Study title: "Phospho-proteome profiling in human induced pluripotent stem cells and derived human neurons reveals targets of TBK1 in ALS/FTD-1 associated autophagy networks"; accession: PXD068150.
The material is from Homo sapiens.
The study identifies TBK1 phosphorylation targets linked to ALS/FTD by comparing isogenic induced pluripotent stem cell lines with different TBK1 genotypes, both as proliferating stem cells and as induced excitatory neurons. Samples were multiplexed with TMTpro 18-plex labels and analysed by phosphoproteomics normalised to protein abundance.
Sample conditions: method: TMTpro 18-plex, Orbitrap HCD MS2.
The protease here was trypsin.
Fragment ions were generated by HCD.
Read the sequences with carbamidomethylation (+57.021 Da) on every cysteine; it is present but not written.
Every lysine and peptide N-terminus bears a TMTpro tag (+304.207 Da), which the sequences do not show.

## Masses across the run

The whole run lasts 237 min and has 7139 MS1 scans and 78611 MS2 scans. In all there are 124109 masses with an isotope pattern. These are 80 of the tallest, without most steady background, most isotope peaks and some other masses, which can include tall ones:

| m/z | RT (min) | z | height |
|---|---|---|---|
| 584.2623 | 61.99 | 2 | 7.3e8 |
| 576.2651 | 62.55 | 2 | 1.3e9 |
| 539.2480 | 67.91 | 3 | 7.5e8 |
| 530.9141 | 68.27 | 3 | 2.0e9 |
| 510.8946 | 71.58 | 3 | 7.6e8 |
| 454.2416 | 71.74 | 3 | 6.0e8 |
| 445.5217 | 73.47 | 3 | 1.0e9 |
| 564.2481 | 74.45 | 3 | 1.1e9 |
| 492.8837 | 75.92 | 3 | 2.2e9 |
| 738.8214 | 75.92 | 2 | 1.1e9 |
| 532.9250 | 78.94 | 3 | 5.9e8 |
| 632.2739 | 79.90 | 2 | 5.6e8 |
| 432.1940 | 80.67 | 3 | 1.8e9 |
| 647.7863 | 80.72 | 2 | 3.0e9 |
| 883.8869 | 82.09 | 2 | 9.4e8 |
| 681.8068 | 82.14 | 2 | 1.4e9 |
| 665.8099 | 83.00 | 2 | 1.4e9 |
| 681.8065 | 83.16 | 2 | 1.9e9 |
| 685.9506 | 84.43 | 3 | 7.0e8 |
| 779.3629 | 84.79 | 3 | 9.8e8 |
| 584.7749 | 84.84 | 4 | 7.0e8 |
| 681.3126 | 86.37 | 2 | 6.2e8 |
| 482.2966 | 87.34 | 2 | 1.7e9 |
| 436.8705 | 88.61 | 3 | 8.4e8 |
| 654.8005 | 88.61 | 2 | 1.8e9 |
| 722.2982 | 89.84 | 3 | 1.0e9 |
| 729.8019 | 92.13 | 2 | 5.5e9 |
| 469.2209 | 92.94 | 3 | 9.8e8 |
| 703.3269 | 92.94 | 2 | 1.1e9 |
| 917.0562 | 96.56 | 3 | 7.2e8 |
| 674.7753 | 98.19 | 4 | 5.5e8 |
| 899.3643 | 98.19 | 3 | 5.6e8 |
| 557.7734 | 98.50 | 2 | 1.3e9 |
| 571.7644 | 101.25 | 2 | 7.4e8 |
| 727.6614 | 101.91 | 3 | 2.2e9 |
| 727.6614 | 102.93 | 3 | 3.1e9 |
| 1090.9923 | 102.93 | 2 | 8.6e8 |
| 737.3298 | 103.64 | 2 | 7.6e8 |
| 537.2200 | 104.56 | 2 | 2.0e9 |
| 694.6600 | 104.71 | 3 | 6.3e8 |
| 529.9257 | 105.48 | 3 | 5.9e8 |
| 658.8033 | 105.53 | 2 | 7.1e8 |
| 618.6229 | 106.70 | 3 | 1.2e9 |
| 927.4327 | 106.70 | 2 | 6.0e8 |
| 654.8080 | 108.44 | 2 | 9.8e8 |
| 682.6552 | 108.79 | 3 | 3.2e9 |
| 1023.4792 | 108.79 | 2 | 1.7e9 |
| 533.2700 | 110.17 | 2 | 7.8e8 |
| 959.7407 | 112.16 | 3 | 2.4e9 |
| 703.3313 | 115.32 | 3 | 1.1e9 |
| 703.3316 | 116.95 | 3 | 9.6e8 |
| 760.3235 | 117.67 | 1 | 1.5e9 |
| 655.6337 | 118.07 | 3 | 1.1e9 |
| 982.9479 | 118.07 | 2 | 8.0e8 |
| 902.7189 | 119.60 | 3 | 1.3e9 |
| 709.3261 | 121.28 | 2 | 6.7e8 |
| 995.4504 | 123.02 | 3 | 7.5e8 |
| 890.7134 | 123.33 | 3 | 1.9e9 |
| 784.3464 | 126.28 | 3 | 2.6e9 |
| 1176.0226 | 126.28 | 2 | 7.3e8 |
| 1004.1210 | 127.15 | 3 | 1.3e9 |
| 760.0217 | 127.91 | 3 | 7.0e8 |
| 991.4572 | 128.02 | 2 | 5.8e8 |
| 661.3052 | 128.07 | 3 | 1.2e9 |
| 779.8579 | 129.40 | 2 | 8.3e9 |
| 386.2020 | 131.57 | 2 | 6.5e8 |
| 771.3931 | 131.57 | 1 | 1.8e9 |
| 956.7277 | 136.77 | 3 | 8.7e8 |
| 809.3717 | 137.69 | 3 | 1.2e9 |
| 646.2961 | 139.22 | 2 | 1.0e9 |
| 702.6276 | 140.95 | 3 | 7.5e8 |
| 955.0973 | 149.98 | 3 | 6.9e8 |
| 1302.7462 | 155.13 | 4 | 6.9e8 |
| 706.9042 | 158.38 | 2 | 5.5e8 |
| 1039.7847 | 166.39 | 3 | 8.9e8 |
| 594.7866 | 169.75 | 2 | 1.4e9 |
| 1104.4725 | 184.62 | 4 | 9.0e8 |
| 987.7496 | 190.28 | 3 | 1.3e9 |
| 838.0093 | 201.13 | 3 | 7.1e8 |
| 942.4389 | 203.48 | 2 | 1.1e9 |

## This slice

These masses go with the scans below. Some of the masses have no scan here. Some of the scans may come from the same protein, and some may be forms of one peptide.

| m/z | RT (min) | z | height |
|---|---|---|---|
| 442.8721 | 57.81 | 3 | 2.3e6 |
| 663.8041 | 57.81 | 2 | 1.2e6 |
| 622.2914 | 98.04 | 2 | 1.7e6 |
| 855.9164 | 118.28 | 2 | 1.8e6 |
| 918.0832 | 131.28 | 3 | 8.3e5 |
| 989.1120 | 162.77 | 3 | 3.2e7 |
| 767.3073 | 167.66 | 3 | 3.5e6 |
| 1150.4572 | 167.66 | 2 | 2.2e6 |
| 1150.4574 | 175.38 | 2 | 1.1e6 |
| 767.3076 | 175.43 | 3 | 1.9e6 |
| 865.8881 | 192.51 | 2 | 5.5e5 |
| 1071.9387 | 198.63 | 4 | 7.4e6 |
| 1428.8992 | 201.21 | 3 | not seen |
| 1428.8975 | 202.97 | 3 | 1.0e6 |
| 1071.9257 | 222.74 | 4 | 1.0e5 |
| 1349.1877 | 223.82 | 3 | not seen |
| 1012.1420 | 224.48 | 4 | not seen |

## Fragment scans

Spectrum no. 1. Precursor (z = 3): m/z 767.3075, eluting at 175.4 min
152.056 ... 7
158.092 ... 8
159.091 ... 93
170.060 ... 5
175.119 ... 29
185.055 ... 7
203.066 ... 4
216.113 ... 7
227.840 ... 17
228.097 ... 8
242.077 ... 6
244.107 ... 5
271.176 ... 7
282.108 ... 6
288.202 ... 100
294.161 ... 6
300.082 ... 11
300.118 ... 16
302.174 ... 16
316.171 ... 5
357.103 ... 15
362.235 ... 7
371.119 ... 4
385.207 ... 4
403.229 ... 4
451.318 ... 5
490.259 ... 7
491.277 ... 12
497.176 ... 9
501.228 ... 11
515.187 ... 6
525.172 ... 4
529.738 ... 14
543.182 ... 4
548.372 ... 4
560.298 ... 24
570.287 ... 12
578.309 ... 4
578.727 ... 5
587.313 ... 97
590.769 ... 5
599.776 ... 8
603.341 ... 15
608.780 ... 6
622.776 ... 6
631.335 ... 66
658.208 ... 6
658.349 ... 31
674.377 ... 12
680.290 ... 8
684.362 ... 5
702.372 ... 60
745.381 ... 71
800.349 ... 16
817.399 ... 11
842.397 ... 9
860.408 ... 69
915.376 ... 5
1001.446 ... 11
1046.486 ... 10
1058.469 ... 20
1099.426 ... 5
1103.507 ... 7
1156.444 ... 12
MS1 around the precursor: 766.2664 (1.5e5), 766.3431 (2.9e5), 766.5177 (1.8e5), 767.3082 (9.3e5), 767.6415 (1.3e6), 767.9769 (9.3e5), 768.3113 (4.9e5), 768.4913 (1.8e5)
Match: GES(ph)AADS(ph)DGWDSAPSDLR
Estimated confidence: 99%
Could also be: n/a
Identified fragments: y1-NH3 158.09, imm(W) 159.09, y1 175.12, internal-DS-H2O 185.06, internal-DS 203.07, internal-GW-CO 216.11, internal-GW 244.11, y2-NH3 271.18, internal-PSD-H2O 282.11, y2 288.20, y5++ 294.16, internal-PSD 300.12, b1 362.24, y3 403.23, y4 490.26, b2 491.28, b3-H3PO4 560.30, y5-NH3 570.29, y5 587.31, b4-H3PO4 631.34, y6 658.35, b5-H3PO4 702.37, y7 745.38, b5 800.35, b6-H3PO4 817.40, y8-H2O 842.40, y8 860.41, b6 915.38, y9 1046.49, b8-H3PO4 1099.43, y10 1103.51, b9-H3PO4 1156.44

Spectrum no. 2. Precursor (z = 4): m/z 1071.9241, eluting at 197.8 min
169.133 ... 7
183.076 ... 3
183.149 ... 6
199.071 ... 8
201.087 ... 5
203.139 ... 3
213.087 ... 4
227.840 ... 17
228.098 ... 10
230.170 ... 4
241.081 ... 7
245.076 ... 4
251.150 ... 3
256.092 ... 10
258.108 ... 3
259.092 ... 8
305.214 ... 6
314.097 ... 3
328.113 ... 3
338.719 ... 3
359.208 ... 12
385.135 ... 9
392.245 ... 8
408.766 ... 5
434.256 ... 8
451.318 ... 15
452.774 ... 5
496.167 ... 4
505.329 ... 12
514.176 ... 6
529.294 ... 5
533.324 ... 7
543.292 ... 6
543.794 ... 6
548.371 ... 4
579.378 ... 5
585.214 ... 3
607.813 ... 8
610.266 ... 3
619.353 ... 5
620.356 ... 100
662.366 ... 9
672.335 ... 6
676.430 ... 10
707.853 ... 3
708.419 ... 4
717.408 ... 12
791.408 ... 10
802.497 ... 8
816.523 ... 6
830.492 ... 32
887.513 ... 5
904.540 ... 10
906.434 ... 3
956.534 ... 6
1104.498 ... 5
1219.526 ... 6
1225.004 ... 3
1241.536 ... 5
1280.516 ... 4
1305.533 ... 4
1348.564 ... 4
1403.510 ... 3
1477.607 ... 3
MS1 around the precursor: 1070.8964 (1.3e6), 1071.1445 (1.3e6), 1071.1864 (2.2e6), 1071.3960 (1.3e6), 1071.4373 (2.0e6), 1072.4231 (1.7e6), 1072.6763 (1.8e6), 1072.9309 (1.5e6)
Match: SLDPLGS(ph)EEEAEAS(ph)EDDS(ph)LHLLGGGGRDS(ph)EEEM(ox)LA
Estimated confidence: 90%
Could also be: n/a
Identified fragments: y2 203.14, tag ion 305.21, b1 392.25, b2 505.33, b3 620.36, b4 717.41, a5 802.50, b5 830.49, b6 887.51, b7-H3PO4 956.53, y13-H3PO4 1305.53, y13 1403.51

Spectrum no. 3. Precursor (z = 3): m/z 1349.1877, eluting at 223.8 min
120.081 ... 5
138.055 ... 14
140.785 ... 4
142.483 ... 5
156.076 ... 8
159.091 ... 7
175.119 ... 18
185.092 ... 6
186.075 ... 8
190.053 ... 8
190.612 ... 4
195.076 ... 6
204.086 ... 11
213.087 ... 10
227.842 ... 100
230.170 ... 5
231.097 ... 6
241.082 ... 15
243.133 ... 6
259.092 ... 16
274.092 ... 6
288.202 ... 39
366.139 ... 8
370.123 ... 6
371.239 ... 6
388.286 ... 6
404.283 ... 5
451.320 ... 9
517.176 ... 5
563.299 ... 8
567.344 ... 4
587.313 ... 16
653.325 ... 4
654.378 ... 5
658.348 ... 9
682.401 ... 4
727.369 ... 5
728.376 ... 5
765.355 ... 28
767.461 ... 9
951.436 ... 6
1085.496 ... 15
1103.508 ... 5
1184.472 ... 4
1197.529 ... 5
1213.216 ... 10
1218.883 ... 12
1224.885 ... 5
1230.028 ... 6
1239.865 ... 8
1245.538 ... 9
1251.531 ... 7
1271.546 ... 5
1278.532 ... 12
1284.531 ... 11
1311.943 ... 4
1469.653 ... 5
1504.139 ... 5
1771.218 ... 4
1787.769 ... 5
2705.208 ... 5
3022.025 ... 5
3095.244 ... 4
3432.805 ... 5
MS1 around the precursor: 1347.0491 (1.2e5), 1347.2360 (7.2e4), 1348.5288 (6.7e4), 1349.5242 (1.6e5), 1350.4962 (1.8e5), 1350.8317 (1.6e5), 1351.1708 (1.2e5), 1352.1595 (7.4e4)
Match: EESDWPAS(ph)GSSS(ph)PLRGESAADS(ph)DGWDS(ph)APSDLR
Estimated confidence: 10%
Could also be: EESDWPAS(ph)GSSS(ph)PLRGES(ph)AADSDGWDS(ph)APSDLR (confidence 5%); EESDWPASGSSS(ph)PLRGES(ph)AADS(ph)DGWDS(ph)APSDLR (confidence 5%); EESDWPASGS(ph)SS(ph)PLRGESAADS(ph)DGWDS(ph)APSDLR (confidence 5%); none of these (confidence 75%)
Too few site-determining ions to place the modification firmly.
Identified fragments (best match): imm(W) 159.09, y1 175.12, y2 288.20, b2 563.30, y5 587.31, y6 658.35, y7-H3PO4 727.37, b4 765.36, b5 951.44, y10-H3PO4 1085.50

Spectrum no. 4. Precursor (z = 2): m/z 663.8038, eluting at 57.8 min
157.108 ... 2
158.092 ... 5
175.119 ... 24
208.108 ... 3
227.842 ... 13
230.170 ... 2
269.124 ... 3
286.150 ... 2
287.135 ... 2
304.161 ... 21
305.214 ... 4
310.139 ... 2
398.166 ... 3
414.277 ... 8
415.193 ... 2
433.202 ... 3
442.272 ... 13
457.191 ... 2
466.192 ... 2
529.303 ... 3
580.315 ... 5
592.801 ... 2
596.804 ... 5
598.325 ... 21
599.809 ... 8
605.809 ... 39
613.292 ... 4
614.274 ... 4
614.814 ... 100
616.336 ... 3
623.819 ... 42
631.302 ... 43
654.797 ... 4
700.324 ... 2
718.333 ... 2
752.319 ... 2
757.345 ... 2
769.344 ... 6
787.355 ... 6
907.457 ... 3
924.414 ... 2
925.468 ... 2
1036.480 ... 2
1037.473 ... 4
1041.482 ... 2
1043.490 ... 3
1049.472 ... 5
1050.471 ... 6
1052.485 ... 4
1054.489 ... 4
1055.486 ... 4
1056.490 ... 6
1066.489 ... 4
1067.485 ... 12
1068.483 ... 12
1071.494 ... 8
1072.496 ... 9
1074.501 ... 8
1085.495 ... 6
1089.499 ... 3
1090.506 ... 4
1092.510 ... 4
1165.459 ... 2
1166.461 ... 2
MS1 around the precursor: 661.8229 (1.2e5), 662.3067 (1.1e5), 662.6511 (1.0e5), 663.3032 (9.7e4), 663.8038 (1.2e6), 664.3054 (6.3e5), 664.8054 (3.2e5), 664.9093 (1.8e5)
Match: HSS(ph)PTEER
Estimated confidence: 98%
Could also be: n/a
Identified fragments: y1-H2O 157.11, y1-NH3 158.09, y1 175.12, y2-H2O 286.15, y2-NH3 287.14, y2 304.16, tag ion 305.21, a1 414.28, y3-H2O 415.19, y3 433.20, b1 442.27, internal-PTEE 457.19, b2 529.30, b3-H3PO4 598.33, y5-H2O 613.29, y5-NH3 614.27, prec-H3PO4++ 614.81, y5 631.30, prec-H2O++ 654.80, y6-H3PO4 700.32, y7-H3PO4 787.36, b6-H3PO4 925.47

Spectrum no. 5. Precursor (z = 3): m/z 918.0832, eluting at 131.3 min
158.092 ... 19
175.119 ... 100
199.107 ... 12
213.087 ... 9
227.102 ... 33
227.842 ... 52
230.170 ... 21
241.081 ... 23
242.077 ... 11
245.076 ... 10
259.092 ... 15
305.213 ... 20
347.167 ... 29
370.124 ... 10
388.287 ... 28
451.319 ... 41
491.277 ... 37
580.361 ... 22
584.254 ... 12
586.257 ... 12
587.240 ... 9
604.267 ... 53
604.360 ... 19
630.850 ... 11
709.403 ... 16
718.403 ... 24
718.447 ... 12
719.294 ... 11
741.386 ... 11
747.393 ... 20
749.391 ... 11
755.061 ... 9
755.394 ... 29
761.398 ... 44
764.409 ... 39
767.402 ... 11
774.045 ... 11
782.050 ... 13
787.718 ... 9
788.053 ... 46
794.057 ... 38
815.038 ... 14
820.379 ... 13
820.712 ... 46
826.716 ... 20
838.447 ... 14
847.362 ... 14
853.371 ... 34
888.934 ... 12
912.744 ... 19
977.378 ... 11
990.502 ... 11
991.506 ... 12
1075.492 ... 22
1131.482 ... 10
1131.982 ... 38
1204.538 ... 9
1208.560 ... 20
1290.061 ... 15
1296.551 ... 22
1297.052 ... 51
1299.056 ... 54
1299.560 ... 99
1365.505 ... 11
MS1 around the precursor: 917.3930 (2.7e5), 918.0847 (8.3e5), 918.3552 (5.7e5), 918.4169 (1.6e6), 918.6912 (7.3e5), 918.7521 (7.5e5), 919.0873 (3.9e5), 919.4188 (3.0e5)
Match: ADLLQREEEEEEEEDQEGDR
Estimated confidence: 90%
Could also be: n/a
Identified fragments: y1-NH3 158.09, y1 175.12, tag ion 305.21, y3 347.17, b2 491.28, y5-H2O 586.26, y5-NH3 587.24, y5 604.27, b3 604.36, y6 719.29, y8 977.38, y18++ 1131.48

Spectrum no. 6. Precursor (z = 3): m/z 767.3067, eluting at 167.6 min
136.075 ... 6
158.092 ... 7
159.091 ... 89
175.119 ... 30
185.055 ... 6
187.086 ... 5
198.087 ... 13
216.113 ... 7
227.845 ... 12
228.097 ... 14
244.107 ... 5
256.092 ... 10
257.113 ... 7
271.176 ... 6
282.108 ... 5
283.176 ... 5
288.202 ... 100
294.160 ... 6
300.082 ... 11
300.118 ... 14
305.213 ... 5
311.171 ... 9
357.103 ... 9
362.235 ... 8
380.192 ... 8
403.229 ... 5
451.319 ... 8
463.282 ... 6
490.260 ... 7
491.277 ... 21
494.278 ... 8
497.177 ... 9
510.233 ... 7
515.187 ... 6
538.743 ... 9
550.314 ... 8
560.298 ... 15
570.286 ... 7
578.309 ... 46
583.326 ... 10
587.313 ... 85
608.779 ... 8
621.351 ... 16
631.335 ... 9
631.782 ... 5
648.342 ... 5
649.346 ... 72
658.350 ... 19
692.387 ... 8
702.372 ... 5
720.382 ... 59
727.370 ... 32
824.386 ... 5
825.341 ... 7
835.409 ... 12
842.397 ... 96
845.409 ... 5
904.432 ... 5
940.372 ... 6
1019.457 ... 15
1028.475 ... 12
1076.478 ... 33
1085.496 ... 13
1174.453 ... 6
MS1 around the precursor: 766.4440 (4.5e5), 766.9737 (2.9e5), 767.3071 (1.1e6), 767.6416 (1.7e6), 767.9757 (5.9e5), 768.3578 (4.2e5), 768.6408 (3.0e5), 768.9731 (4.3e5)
Same precursor as scan 1, but 8 min earlier. A modification may sit on another residue here, which would move the fragments between the two sites. The peaks in common include scan 1's b2, y1, y2, y3, y4, y5, y5++ and y6.
Match: GESAADS(ph)DGWDS(ph)APSDLR
Estimated confidence: 99%
Could also be: n/a
Identified fragments: y1-NH3 158.09, imm(W) 159.09, y1 175.12, internal-GW-CO 216.11, internal-GW 244.11, y2-NH3 271.18, internal-PSD-H2O 282.11, y2 288.20, y5++ 294.16, internal-PSD 300.12, tag ion 305.21, b1 362.24, y3 403.23, a2 463.28, y4 490.26, b2 491.28, a3 550.31, b3-H2O 560.30, y5-NH3 570.29, b3 578.31, y5 587.31, a4 621.35, b4-H2O 631.34, b4 649.35, y6 658.35, a5 692.39, b5-H2O 702.37, b5 720.38, y7-H3PO4 727.37, y7 825.34, b6 835.41, y8-H3PO4 842.40, b7-H3PO4 904.43, y8 940.37, b8-H3PO4 1019.46, y9-H3PO4 1028.48, b9-H3PO4 1076.48, y10-H3PO4 1085.50, b9 1174.45

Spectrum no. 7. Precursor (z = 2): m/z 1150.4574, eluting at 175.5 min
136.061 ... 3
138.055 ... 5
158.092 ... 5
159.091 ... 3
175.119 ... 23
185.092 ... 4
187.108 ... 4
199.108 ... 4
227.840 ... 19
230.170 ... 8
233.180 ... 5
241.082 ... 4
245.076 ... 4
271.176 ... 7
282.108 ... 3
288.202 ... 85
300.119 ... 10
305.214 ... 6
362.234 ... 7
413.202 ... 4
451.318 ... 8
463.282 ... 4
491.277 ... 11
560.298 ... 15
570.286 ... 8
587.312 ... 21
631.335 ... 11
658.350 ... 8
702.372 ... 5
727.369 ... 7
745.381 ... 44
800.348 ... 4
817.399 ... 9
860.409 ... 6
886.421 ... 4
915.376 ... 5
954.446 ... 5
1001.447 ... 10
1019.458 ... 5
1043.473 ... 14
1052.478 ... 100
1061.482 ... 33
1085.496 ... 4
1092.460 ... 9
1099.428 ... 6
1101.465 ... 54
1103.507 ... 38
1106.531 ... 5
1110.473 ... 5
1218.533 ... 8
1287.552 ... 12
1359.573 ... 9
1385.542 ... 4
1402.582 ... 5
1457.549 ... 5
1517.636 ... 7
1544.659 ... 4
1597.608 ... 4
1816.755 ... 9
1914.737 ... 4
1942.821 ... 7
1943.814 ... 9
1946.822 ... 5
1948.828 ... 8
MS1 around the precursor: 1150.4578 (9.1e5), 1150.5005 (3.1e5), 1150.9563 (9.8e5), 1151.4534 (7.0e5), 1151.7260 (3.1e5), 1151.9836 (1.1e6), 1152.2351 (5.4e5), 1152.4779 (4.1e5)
The same neutral mass as scan 1, in a different charge state and at about the same time. Shared peaks include scan 1's b6, y1, y2, y5, y6, y7, y8 and y10.
Match: GES(ph)AADS(ph)DGWDSAPSDLR
Estimated confidence: 99%
Could also be: n/a
Identified fragments: y1-NH3 158.09, imm(W) 159.09, y1 175.12, internal-PS 185.09, y2-NH3 271.18, internal-PSD-H2O 282.11, y2 288.20, internal-PSD 300.12, tag ion 305.21, b1 362.23, internal-PSDL 413.20, a2 463.28, b2 491.28, b3-H3PO4 560.30, y5-NH3 570.29, y5 587.31, b4-H3PO4 631.34, y6 658.35, b5-H3PO4 702.37, y7-H2O 727.37, y7 745.38, b5 800.35, b6-H3PO4 817.40, y8 860.41, b6 915.38, y10-H2O 1085.50, b8-H3PO4 1099.43, prec-H3PO4++ 1101.47, y10 1103.51, y11 1218.53, y12-H3PO4 1287.55, y12 1385.54, y13-H3PO4 1402.58, b11-H3PO4 1457.55, y15-H3PO4 1544.66, b16-H3PO4 1914.74

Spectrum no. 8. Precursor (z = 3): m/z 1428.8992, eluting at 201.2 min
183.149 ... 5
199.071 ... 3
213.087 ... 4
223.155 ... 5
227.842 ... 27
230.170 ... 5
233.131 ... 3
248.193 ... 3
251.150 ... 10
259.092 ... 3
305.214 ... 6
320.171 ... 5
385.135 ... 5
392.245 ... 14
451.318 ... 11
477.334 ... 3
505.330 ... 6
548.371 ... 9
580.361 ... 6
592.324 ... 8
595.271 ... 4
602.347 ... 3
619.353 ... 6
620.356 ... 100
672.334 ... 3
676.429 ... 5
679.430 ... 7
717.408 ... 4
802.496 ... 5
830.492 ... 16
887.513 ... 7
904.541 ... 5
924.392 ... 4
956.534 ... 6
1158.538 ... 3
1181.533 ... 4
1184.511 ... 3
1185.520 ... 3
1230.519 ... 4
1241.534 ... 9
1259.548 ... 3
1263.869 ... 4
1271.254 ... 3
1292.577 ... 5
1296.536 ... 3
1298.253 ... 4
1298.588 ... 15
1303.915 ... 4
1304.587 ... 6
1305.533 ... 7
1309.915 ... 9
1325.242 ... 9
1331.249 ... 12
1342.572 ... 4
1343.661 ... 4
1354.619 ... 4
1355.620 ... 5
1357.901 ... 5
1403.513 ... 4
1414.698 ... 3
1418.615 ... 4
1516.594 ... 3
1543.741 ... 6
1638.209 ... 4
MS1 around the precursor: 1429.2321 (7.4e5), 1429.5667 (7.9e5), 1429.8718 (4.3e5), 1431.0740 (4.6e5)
Same neutral mass as scan 2, at another charge, but 3 min later. The peaks in common include that scan's b1, b2, b3, b4, b5, b6 and y13.
Match: SLDPLGS(ph)EEEAEAS(ph)EDDS(ph)LHLLGGGGRDS(ph)EEEM(ox)LA
Estimated confidence: 85%
Could also be: none of these (confidence 15%)
Identified fragments: internal-DP 213.09, internal-LH-CO 223.16, internal-LH 251.15, internal-EE 259.09, tag ion 305.21, b1 392.25, a2 477.33, b2 505.33, b3-H2O 602.35, b3 620.36, b4 717.41, a5 802.50, b5 830.49, b6 887.51, b7-H3PO4 956.53, y13-H3PO4 1305.53, b10-H3PO4 1343.66, y13 1403.51, b11-H3PO4 1414.70, y14-H3PO4 1418.62, y14 1516.59, b12-H3PO4 1543.74

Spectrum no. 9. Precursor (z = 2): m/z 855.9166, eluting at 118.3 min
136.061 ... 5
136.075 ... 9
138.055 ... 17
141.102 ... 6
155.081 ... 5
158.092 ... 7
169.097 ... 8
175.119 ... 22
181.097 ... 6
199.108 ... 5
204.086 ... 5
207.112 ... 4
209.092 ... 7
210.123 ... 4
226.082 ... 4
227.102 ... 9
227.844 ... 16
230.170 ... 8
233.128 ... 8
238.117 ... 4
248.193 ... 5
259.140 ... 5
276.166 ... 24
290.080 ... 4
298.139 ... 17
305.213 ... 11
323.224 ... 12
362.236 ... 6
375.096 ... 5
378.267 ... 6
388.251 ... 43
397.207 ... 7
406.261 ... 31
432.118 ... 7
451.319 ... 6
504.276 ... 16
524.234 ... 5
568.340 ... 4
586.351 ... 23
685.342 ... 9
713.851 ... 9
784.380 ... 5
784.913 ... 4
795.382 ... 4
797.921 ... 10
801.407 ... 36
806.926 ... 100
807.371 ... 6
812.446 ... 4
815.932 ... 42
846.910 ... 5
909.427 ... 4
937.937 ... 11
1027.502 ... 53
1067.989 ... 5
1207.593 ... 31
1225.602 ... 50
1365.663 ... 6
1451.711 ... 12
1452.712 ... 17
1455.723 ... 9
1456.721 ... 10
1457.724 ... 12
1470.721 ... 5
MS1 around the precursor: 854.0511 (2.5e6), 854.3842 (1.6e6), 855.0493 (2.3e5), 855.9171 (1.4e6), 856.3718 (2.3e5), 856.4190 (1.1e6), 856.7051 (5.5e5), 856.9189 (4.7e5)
Match: T(ph)PTPEPAEVETR
Estimated confidence: 55%
Could also be: TPT(ph)PEPAEVETR (confidence 45%)
Too few site-determining ions to place the modification firmly.
Identified fragments (best match): internal-PA-CO 141.10, y1-NH3 158.09, internal-PA 169.10, y1 175.12, internal-PT-H2O 181.10, internal-PT 199.11, internal-PE-H2O 209.09, internal-PE 227.10, y2-NH3 259.14, y2 276.17, internal-EPA 298.14, tag ion 305.21, internal-PAEV 397.21, y4 504.28, internal-PEPAE 524.23, b3-H3PO4 586.35, y7-NH3 784.38, y7 801.41, prec-H3PO4++ 806.93, b5-H3PO4 812.45, prec-H2O++ 846.91, y9 1027.50, y11-H2O 1207.59, y11 1225.60

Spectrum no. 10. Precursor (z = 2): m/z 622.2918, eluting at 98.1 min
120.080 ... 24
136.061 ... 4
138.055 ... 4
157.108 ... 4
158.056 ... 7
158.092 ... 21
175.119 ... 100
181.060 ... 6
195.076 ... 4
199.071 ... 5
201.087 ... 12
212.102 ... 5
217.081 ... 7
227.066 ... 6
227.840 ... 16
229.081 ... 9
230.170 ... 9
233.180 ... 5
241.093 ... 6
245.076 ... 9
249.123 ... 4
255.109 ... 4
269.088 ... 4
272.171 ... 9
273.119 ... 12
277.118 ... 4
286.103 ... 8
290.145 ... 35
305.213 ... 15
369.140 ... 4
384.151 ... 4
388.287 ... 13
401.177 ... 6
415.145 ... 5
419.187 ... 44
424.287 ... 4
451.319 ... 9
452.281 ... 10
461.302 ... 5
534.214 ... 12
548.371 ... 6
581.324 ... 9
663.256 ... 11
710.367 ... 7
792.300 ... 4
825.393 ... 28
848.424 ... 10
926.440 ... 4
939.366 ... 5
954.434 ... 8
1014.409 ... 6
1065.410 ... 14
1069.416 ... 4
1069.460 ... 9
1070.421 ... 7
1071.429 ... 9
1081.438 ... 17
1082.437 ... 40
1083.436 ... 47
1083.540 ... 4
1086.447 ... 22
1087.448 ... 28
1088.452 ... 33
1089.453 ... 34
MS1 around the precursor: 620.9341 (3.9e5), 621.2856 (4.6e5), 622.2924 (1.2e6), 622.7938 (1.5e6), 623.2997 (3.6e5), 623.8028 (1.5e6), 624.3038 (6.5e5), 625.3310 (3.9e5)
Match: FEEDEDR
Estimated confidence: 99%
Could also be: n/a
Identified fragments: imm(F) 120.08, y1-H2O 157.11, y1-NH3 158.09, y1 175.12, internal-ED-CO 217.08, internal-ED-H2O 227.07, internal-ED 245.08, y2-NH3 273.12, y2 290.15, tag ion 305.21, y3-H2O 401.18, y3 419.19, a1 424.29, b1 452.28, y4 534.21, b2 581.32, y5 663.26, b3 710.37, y6 792.30, b4 825.39, a5 926.44, b5 954.43, b6 1069.46

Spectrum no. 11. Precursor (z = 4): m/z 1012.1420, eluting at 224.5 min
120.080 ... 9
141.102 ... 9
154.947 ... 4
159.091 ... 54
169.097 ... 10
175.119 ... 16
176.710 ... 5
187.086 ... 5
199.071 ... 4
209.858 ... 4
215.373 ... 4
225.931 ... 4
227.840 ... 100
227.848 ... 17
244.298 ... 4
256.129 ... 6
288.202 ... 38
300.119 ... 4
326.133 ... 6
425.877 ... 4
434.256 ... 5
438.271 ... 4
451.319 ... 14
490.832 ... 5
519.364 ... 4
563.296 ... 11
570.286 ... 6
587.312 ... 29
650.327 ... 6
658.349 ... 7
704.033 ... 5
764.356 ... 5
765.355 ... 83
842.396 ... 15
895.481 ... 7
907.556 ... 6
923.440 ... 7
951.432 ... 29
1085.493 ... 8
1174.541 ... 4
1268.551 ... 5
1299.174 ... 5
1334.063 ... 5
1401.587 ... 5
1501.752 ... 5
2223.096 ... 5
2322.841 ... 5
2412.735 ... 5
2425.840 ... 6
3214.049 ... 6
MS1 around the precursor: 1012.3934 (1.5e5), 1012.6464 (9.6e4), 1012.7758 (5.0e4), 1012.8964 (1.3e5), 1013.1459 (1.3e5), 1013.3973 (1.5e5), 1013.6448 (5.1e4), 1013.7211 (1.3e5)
Match: EESDWPAS(ph)GSSS(ph)PLRGESAADS(ph)DGWDS(ph)APSDLR
Estimated confidence: 10%
Could also be: EESDWPASGSS(ph)S(ph)PLRGESAADS(ph)DGWDS(ph)APSDLR (confidence 5%); EESDWPASGSSS(ph)PLRGES(ph)AADS(ph)DGWDS(ph)APSDLR (confidence 5%); EESDWPASGS(ph)SS(ph)PLRGESAADS(ph)DGWDS(ph)APSDLR (confidence 5%); none of these (confidence 75%)
Too few site-determining ions to place the modification firmly.
Identified fragments (best match): internal-PA-CO 141.10, imm(W) 159.09, internal-PA 169.10, y1 175.12, internal-APS 256.13, y2 288.20, internal-PSD 300.12, b1 434.26, b2 563.30, y5-NH3 570.29, y5 587.31, b3 650.33, y6 658.35, b4 765.36, y8-H3PO4 842.40, a5 923.44, b5 951.43, y10-H3PO4 1085.49

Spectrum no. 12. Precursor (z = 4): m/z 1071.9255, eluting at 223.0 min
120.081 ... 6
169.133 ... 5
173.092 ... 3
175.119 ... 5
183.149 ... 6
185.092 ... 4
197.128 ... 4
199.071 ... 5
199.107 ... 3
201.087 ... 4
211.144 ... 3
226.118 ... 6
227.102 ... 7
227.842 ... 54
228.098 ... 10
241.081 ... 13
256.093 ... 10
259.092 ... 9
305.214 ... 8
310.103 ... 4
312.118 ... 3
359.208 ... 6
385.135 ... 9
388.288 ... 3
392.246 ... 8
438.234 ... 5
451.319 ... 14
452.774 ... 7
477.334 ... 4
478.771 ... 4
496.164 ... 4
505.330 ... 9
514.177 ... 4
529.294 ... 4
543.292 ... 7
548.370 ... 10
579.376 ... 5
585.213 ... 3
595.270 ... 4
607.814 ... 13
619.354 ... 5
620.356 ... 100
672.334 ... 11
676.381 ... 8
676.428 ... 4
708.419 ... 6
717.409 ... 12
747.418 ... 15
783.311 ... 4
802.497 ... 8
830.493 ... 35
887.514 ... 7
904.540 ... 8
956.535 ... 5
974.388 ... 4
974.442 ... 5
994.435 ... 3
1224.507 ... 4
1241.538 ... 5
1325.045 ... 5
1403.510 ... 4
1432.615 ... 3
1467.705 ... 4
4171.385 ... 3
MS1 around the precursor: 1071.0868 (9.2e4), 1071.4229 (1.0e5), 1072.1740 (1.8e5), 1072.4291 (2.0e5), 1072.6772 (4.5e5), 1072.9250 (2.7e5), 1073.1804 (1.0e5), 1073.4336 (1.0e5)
The same neutral mass as scan 8, in a different charge state, but 22 min later. The peaks in common include that scan's b1, b2, b3, b4, b5, b6 and y13.
Match: SLDPLGS(ph)EEEAEAS(ph)EDDS(ph)LHLLGGGGRDS(ph)EEEM(ox)LA
Estimated confidence: 60%
Could also be: none of these (confidence 40%)
Identified fragments: tag ion 305.21, b1 392.25, a2 477.33, b2 505.33, b3 620.36, b4 717.41, a5 802.50, b5 830.49, b6 887.51, b7-H3PO4 956.54, y13 1403.51

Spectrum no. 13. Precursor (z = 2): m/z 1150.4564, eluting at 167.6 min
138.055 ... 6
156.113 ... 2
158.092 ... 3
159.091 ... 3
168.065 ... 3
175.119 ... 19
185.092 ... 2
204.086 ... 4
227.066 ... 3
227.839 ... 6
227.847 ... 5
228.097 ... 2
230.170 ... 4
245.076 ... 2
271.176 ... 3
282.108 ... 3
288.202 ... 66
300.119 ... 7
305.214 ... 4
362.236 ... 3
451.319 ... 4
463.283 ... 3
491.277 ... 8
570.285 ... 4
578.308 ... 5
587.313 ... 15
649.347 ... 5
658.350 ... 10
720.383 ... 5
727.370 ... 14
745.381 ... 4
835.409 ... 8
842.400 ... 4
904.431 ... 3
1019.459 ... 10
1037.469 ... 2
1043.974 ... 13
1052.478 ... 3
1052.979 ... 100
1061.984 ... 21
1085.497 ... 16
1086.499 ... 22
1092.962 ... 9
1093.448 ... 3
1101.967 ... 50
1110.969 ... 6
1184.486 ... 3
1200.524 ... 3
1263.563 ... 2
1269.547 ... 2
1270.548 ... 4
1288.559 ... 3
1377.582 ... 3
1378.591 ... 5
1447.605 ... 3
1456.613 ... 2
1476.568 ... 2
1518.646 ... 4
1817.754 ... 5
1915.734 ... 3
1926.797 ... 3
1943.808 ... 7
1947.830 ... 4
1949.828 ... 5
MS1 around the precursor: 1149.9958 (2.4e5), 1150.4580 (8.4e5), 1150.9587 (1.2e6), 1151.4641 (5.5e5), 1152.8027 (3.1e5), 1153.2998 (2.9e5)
The same neutral mass as scan 6, in a different charge state and at about the same time. Shared peaks include scan 6's b3, b4, b5, b6, y1, y2, y5 and y6.
Match: GESAADS(ph)DGWDS(ph)APSDLR
Estimated confidence: 99%
Could also be: n/a
Identified fragments: y1-NH3 158.09, imm(W) 159.09, y1 175.12, y2-NH3 271.18, internal-PSD-H2O 282.11, y2 288.20, internal-PSD 300.12, tag ion 305.21, b1 362.24, a2 463.28, b2 491.28, y5-NH3 570.29, b3 578.31, y5 587.31, b4 649.35, y6 658.35, b5 720.38, y7-H3PO4 727.37, b6 835.41, y8-H3PO4 842.40, b7-H3PO4 904.43, b8-H3PO4 1019.46, y10-H3PO4 1085.50, y10-H3PO4 M+1 1086.50, y11-H3PO4 1200.52, b11-H3PO4 1377.58, b11-H3PO4 M+1 1378.59

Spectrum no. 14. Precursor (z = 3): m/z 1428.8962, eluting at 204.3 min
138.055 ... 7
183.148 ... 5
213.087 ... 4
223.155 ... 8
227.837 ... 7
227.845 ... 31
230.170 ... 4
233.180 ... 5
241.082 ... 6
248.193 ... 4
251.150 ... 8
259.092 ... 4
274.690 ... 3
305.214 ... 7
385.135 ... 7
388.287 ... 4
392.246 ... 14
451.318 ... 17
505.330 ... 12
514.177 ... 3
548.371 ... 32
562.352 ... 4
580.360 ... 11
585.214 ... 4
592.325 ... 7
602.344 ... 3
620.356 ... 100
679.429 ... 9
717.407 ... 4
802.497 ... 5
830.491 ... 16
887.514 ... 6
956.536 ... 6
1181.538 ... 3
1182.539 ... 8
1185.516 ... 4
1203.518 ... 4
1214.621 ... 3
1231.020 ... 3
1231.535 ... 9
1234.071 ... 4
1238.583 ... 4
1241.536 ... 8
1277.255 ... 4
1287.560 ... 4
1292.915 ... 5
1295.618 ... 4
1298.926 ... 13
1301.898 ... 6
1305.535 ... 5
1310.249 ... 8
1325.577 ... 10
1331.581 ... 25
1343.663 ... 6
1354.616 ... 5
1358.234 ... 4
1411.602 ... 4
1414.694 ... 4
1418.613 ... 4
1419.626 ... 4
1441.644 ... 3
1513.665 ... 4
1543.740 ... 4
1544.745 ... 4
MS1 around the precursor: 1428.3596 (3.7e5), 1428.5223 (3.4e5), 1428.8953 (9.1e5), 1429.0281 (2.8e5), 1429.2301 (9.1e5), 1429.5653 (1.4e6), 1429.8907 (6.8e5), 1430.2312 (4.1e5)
The same neutral mass as scan 2, at another charge, but 6 min later. Shared peaks include scan 2's b1, b2, b3, b4, b5 and b6.
Match: SLDPLGS(ph)EEEAEAS(ph)EDDS(ph)LHLLGGGGRDS(ph)EEEM(ox)LA
Estimated confidence: 90%
Could also be: n/a
Identified fragments: tag ion 305.21, b1 392.25, b2 505.33, b3-H2O 602.34, b3 620.36, b4 717.41, a5 802.50, b5 830.49, b6 887.51, b7-H3PO4 956.54, b9-H3PO4 1214.62, y13-H3PO4 1305.54, b10-H3PO4 1343.66, b11-H3PO4 1414.69, y14-H3PO4 1418.61, y14-H3PO4 M+1 1419.63, b10 1441.64, b12-H3PO4 1543.74, b12-H3PO4 M+1 1544.75

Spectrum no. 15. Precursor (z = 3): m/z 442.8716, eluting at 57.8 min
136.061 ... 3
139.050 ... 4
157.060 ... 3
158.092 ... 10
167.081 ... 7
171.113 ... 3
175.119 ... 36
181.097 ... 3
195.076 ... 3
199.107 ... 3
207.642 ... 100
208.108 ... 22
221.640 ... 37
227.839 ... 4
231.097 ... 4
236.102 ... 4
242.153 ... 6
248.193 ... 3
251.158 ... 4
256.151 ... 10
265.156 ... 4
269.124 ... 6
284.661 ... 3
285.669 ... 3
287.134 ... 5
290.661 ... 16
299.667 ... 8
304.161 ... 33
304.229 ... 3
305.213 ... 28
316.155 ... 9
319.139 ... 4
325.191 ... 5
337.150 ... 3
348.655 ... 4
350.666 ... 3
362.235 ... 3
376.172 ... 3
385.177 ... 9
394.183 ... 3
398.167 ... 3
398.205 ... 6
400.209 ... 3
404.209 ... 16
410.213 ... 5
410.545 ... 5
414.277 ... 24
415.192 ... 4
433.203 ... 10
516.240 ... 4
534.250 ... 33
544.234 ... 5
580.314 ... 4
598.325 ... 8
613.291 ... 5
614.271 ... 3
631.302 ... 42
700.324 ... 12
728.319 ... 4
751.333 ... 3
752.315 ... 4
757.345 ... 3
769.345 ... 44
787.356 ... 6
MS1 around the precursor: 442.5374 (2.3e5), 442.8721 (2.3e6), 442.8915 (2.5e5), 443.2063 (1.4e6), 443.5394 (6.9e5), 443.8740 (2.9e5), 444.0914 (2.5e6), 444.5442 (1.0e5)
The same neutral mass as scan 4, in a different charge state and at about the same time. Recurring here: scan 4's y1, y2, y3 and y5.
Match: HSS(ph)PTEER
Estimated confidence: 95%
Could also be: n/a
Identified fragments: y1-NH3 158.09, internal-PT-CO 171.11, y1 175.12, internal-PT-H2O 181.10, internal-PT 199.11, b1++ 221.64, internal-TE 231.10, b2-H2O++ 256.15, b2++ 265.16, y2-NH3 287.13, b3-H3PO4++ 299.67, y2 304.16, tag ion 305.21, y5++ 316.16, b3++ 348.66, y6-H3PO4++ 350.67, y7-H3PO4++ 394.18, prec-H3PO4+++ 410.21, prec-H3PO4+++ M+1 410.55, a1 414.28, y3-H2O 415.19, y3 433.20, y4-H2O 516.24, y4 534.25, b3-H3PO4 598.33, y5-H2O 613.29, y5-NH3 614.27, y5 631.30, y6-H3PO4 700.32, y7-H3PO4 787.36

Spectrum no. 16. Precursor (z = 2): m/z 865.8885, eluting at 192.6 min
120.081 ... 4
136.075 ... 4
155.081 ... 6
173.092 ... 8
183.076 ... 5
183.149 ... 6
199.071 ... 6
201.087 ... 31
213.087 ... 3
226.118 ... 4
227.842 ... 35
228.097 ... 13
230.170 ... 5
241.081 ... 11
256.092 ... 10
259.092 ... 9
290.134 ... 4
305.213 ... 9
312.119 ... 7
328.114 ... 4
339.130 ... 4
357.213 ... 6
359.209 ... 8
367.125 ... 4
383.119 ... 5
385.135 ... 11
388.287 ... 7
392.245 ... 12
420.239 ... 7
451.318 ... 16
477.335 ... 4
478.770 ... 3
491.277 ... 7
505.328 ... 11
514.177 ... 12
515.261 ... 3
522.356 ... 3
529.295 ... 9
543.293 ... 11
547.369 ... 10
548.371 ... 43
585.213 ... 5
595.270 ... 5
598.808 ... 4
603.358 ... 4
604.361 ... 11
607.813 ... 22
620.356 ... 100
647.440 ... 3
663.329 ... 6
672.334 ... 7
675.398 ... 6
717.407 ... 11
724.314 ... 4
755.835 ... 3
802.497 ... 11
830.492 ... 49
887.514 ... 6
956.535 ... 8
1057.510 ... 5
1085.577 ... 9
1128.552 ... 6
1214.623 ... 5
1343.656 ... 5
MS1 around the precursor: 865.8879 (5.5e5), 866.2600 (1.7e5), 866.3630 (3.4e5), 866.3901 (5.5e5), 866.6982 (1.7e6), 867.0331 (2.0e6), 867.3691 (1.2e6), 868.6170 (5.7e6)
Compared with scan 14, the neutral mass is about 2553.90 Da lighter. Shared peaks include that scan's b1, b2, b3, b4, b5 and b6.
Match: SLDPLGS(ph)EEEAEA
Estimated confidence: 99%
Could also be: n/a
Identified fragments: y2-H2O 201.09, y3 290.13, tag ion 305.21, b1 392.25, a2 477.34, b2 505.33, b3 620.36, b4 717.41, a5 802.50, b5 830.49, b6 887.51, b7-H3PO4 956.54, b8-H3PO4 1085.58, b9-H3PO4 1214.62, b10-H3PO4 1343.66

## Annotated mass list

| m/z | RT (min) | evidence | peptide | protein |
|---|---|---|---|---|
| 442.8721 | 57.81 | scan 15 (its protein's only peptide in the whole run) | HSS(ph)PTEER | MAP3K4 (rests on one peptide) |
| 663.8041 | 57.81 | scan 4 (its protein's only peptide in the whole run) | HSS(ph)PTEER | MAP3K4 (rests on one peptide) |
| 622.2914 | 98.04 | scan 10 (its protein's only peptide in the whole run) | FEEDEDR | IP6K2 (rests on one peptide) |
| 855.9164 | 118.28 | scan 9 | T(ph)PTPEPAEVETR (site uncertain) | NRBP1 |
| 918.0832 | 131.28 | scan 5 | ADLLQREEEEEEEEDQEGDR | PWP2 |
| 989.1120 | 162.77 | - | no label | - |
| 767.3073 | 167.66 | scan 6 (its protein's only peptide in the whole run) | GESAADS(ph)DGWDS(ph)APSDLR | PHF23 (rests on one peptide) |
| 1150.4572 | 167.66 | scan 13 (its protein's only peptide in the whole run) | GESAADS(ph)DGWDS(ph)APSDLR | PHF23 (rests on one peptide) |
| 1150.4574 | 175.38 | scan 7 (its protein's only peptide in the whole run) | GES(ph)AADS(ph)DGWDSAPSDLR | PHF23 (rests on one peptide) |
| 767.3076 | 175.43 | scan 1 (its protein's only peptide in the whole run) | GES(ph)AADS(ph)DGWDSAPSDLR | PHF23 (rests on one peptide) |
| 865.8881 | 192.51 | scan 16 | SLDPLGS(ph)EEEAEA | PWP2 |
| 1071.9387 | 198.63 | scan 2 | SLDPLGS(ph)EEEAEAS(ph)EDDS(ph)LHLLGGGGRDS(ph)EEEM(ox)LA | PWP2 |
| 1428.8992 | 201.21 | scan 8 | SLDPLGS(ph)EEEAEAS(ph)EDDS(ph)LHLLGGGGRDS(ph)EEEM(ox)LA | PWP2 |
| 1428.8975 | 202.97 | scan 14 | SLDPLGS(ph)EEEAEAS(ph)EDDS(ph)LHLLGGGGRDS(ph)EEEM(ox)LA | PWP2 |
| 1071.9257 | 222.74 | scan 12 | SLDPLGS(ph)EEEAEAS(ph)EDDS(ph)LHLLGGGGRDS(ph)EEEM(ox)LA (uncertain) | PWP2, if the peptide is right |
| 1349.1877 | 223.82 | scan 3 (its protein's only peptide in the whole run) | EESDWPAS(ph)GSSS(ph)PLRGESAADS(ph)DGWDS(ph)APSDLR (only a guess) | PHF23, if the peptide is right (rests on one peptide) |
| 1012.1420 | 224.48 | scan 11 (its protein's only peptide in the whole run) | EESDWPAS(ph)GSSS(ph)PLRGESAADS(ph)DGWDS(ph)APSDLR (only a guess) | PHF23, if the peptide is right (rests on one peptide) |

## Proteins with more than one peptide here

- Scans 2, 5, 8, 14 and 16: 3 peptides of Periodic tryptophan protein 2 homolog (PWP2, Q15269). These scans cover residues 234-253 and 885-919 of its 919 residues. Scan 12 may belong here too.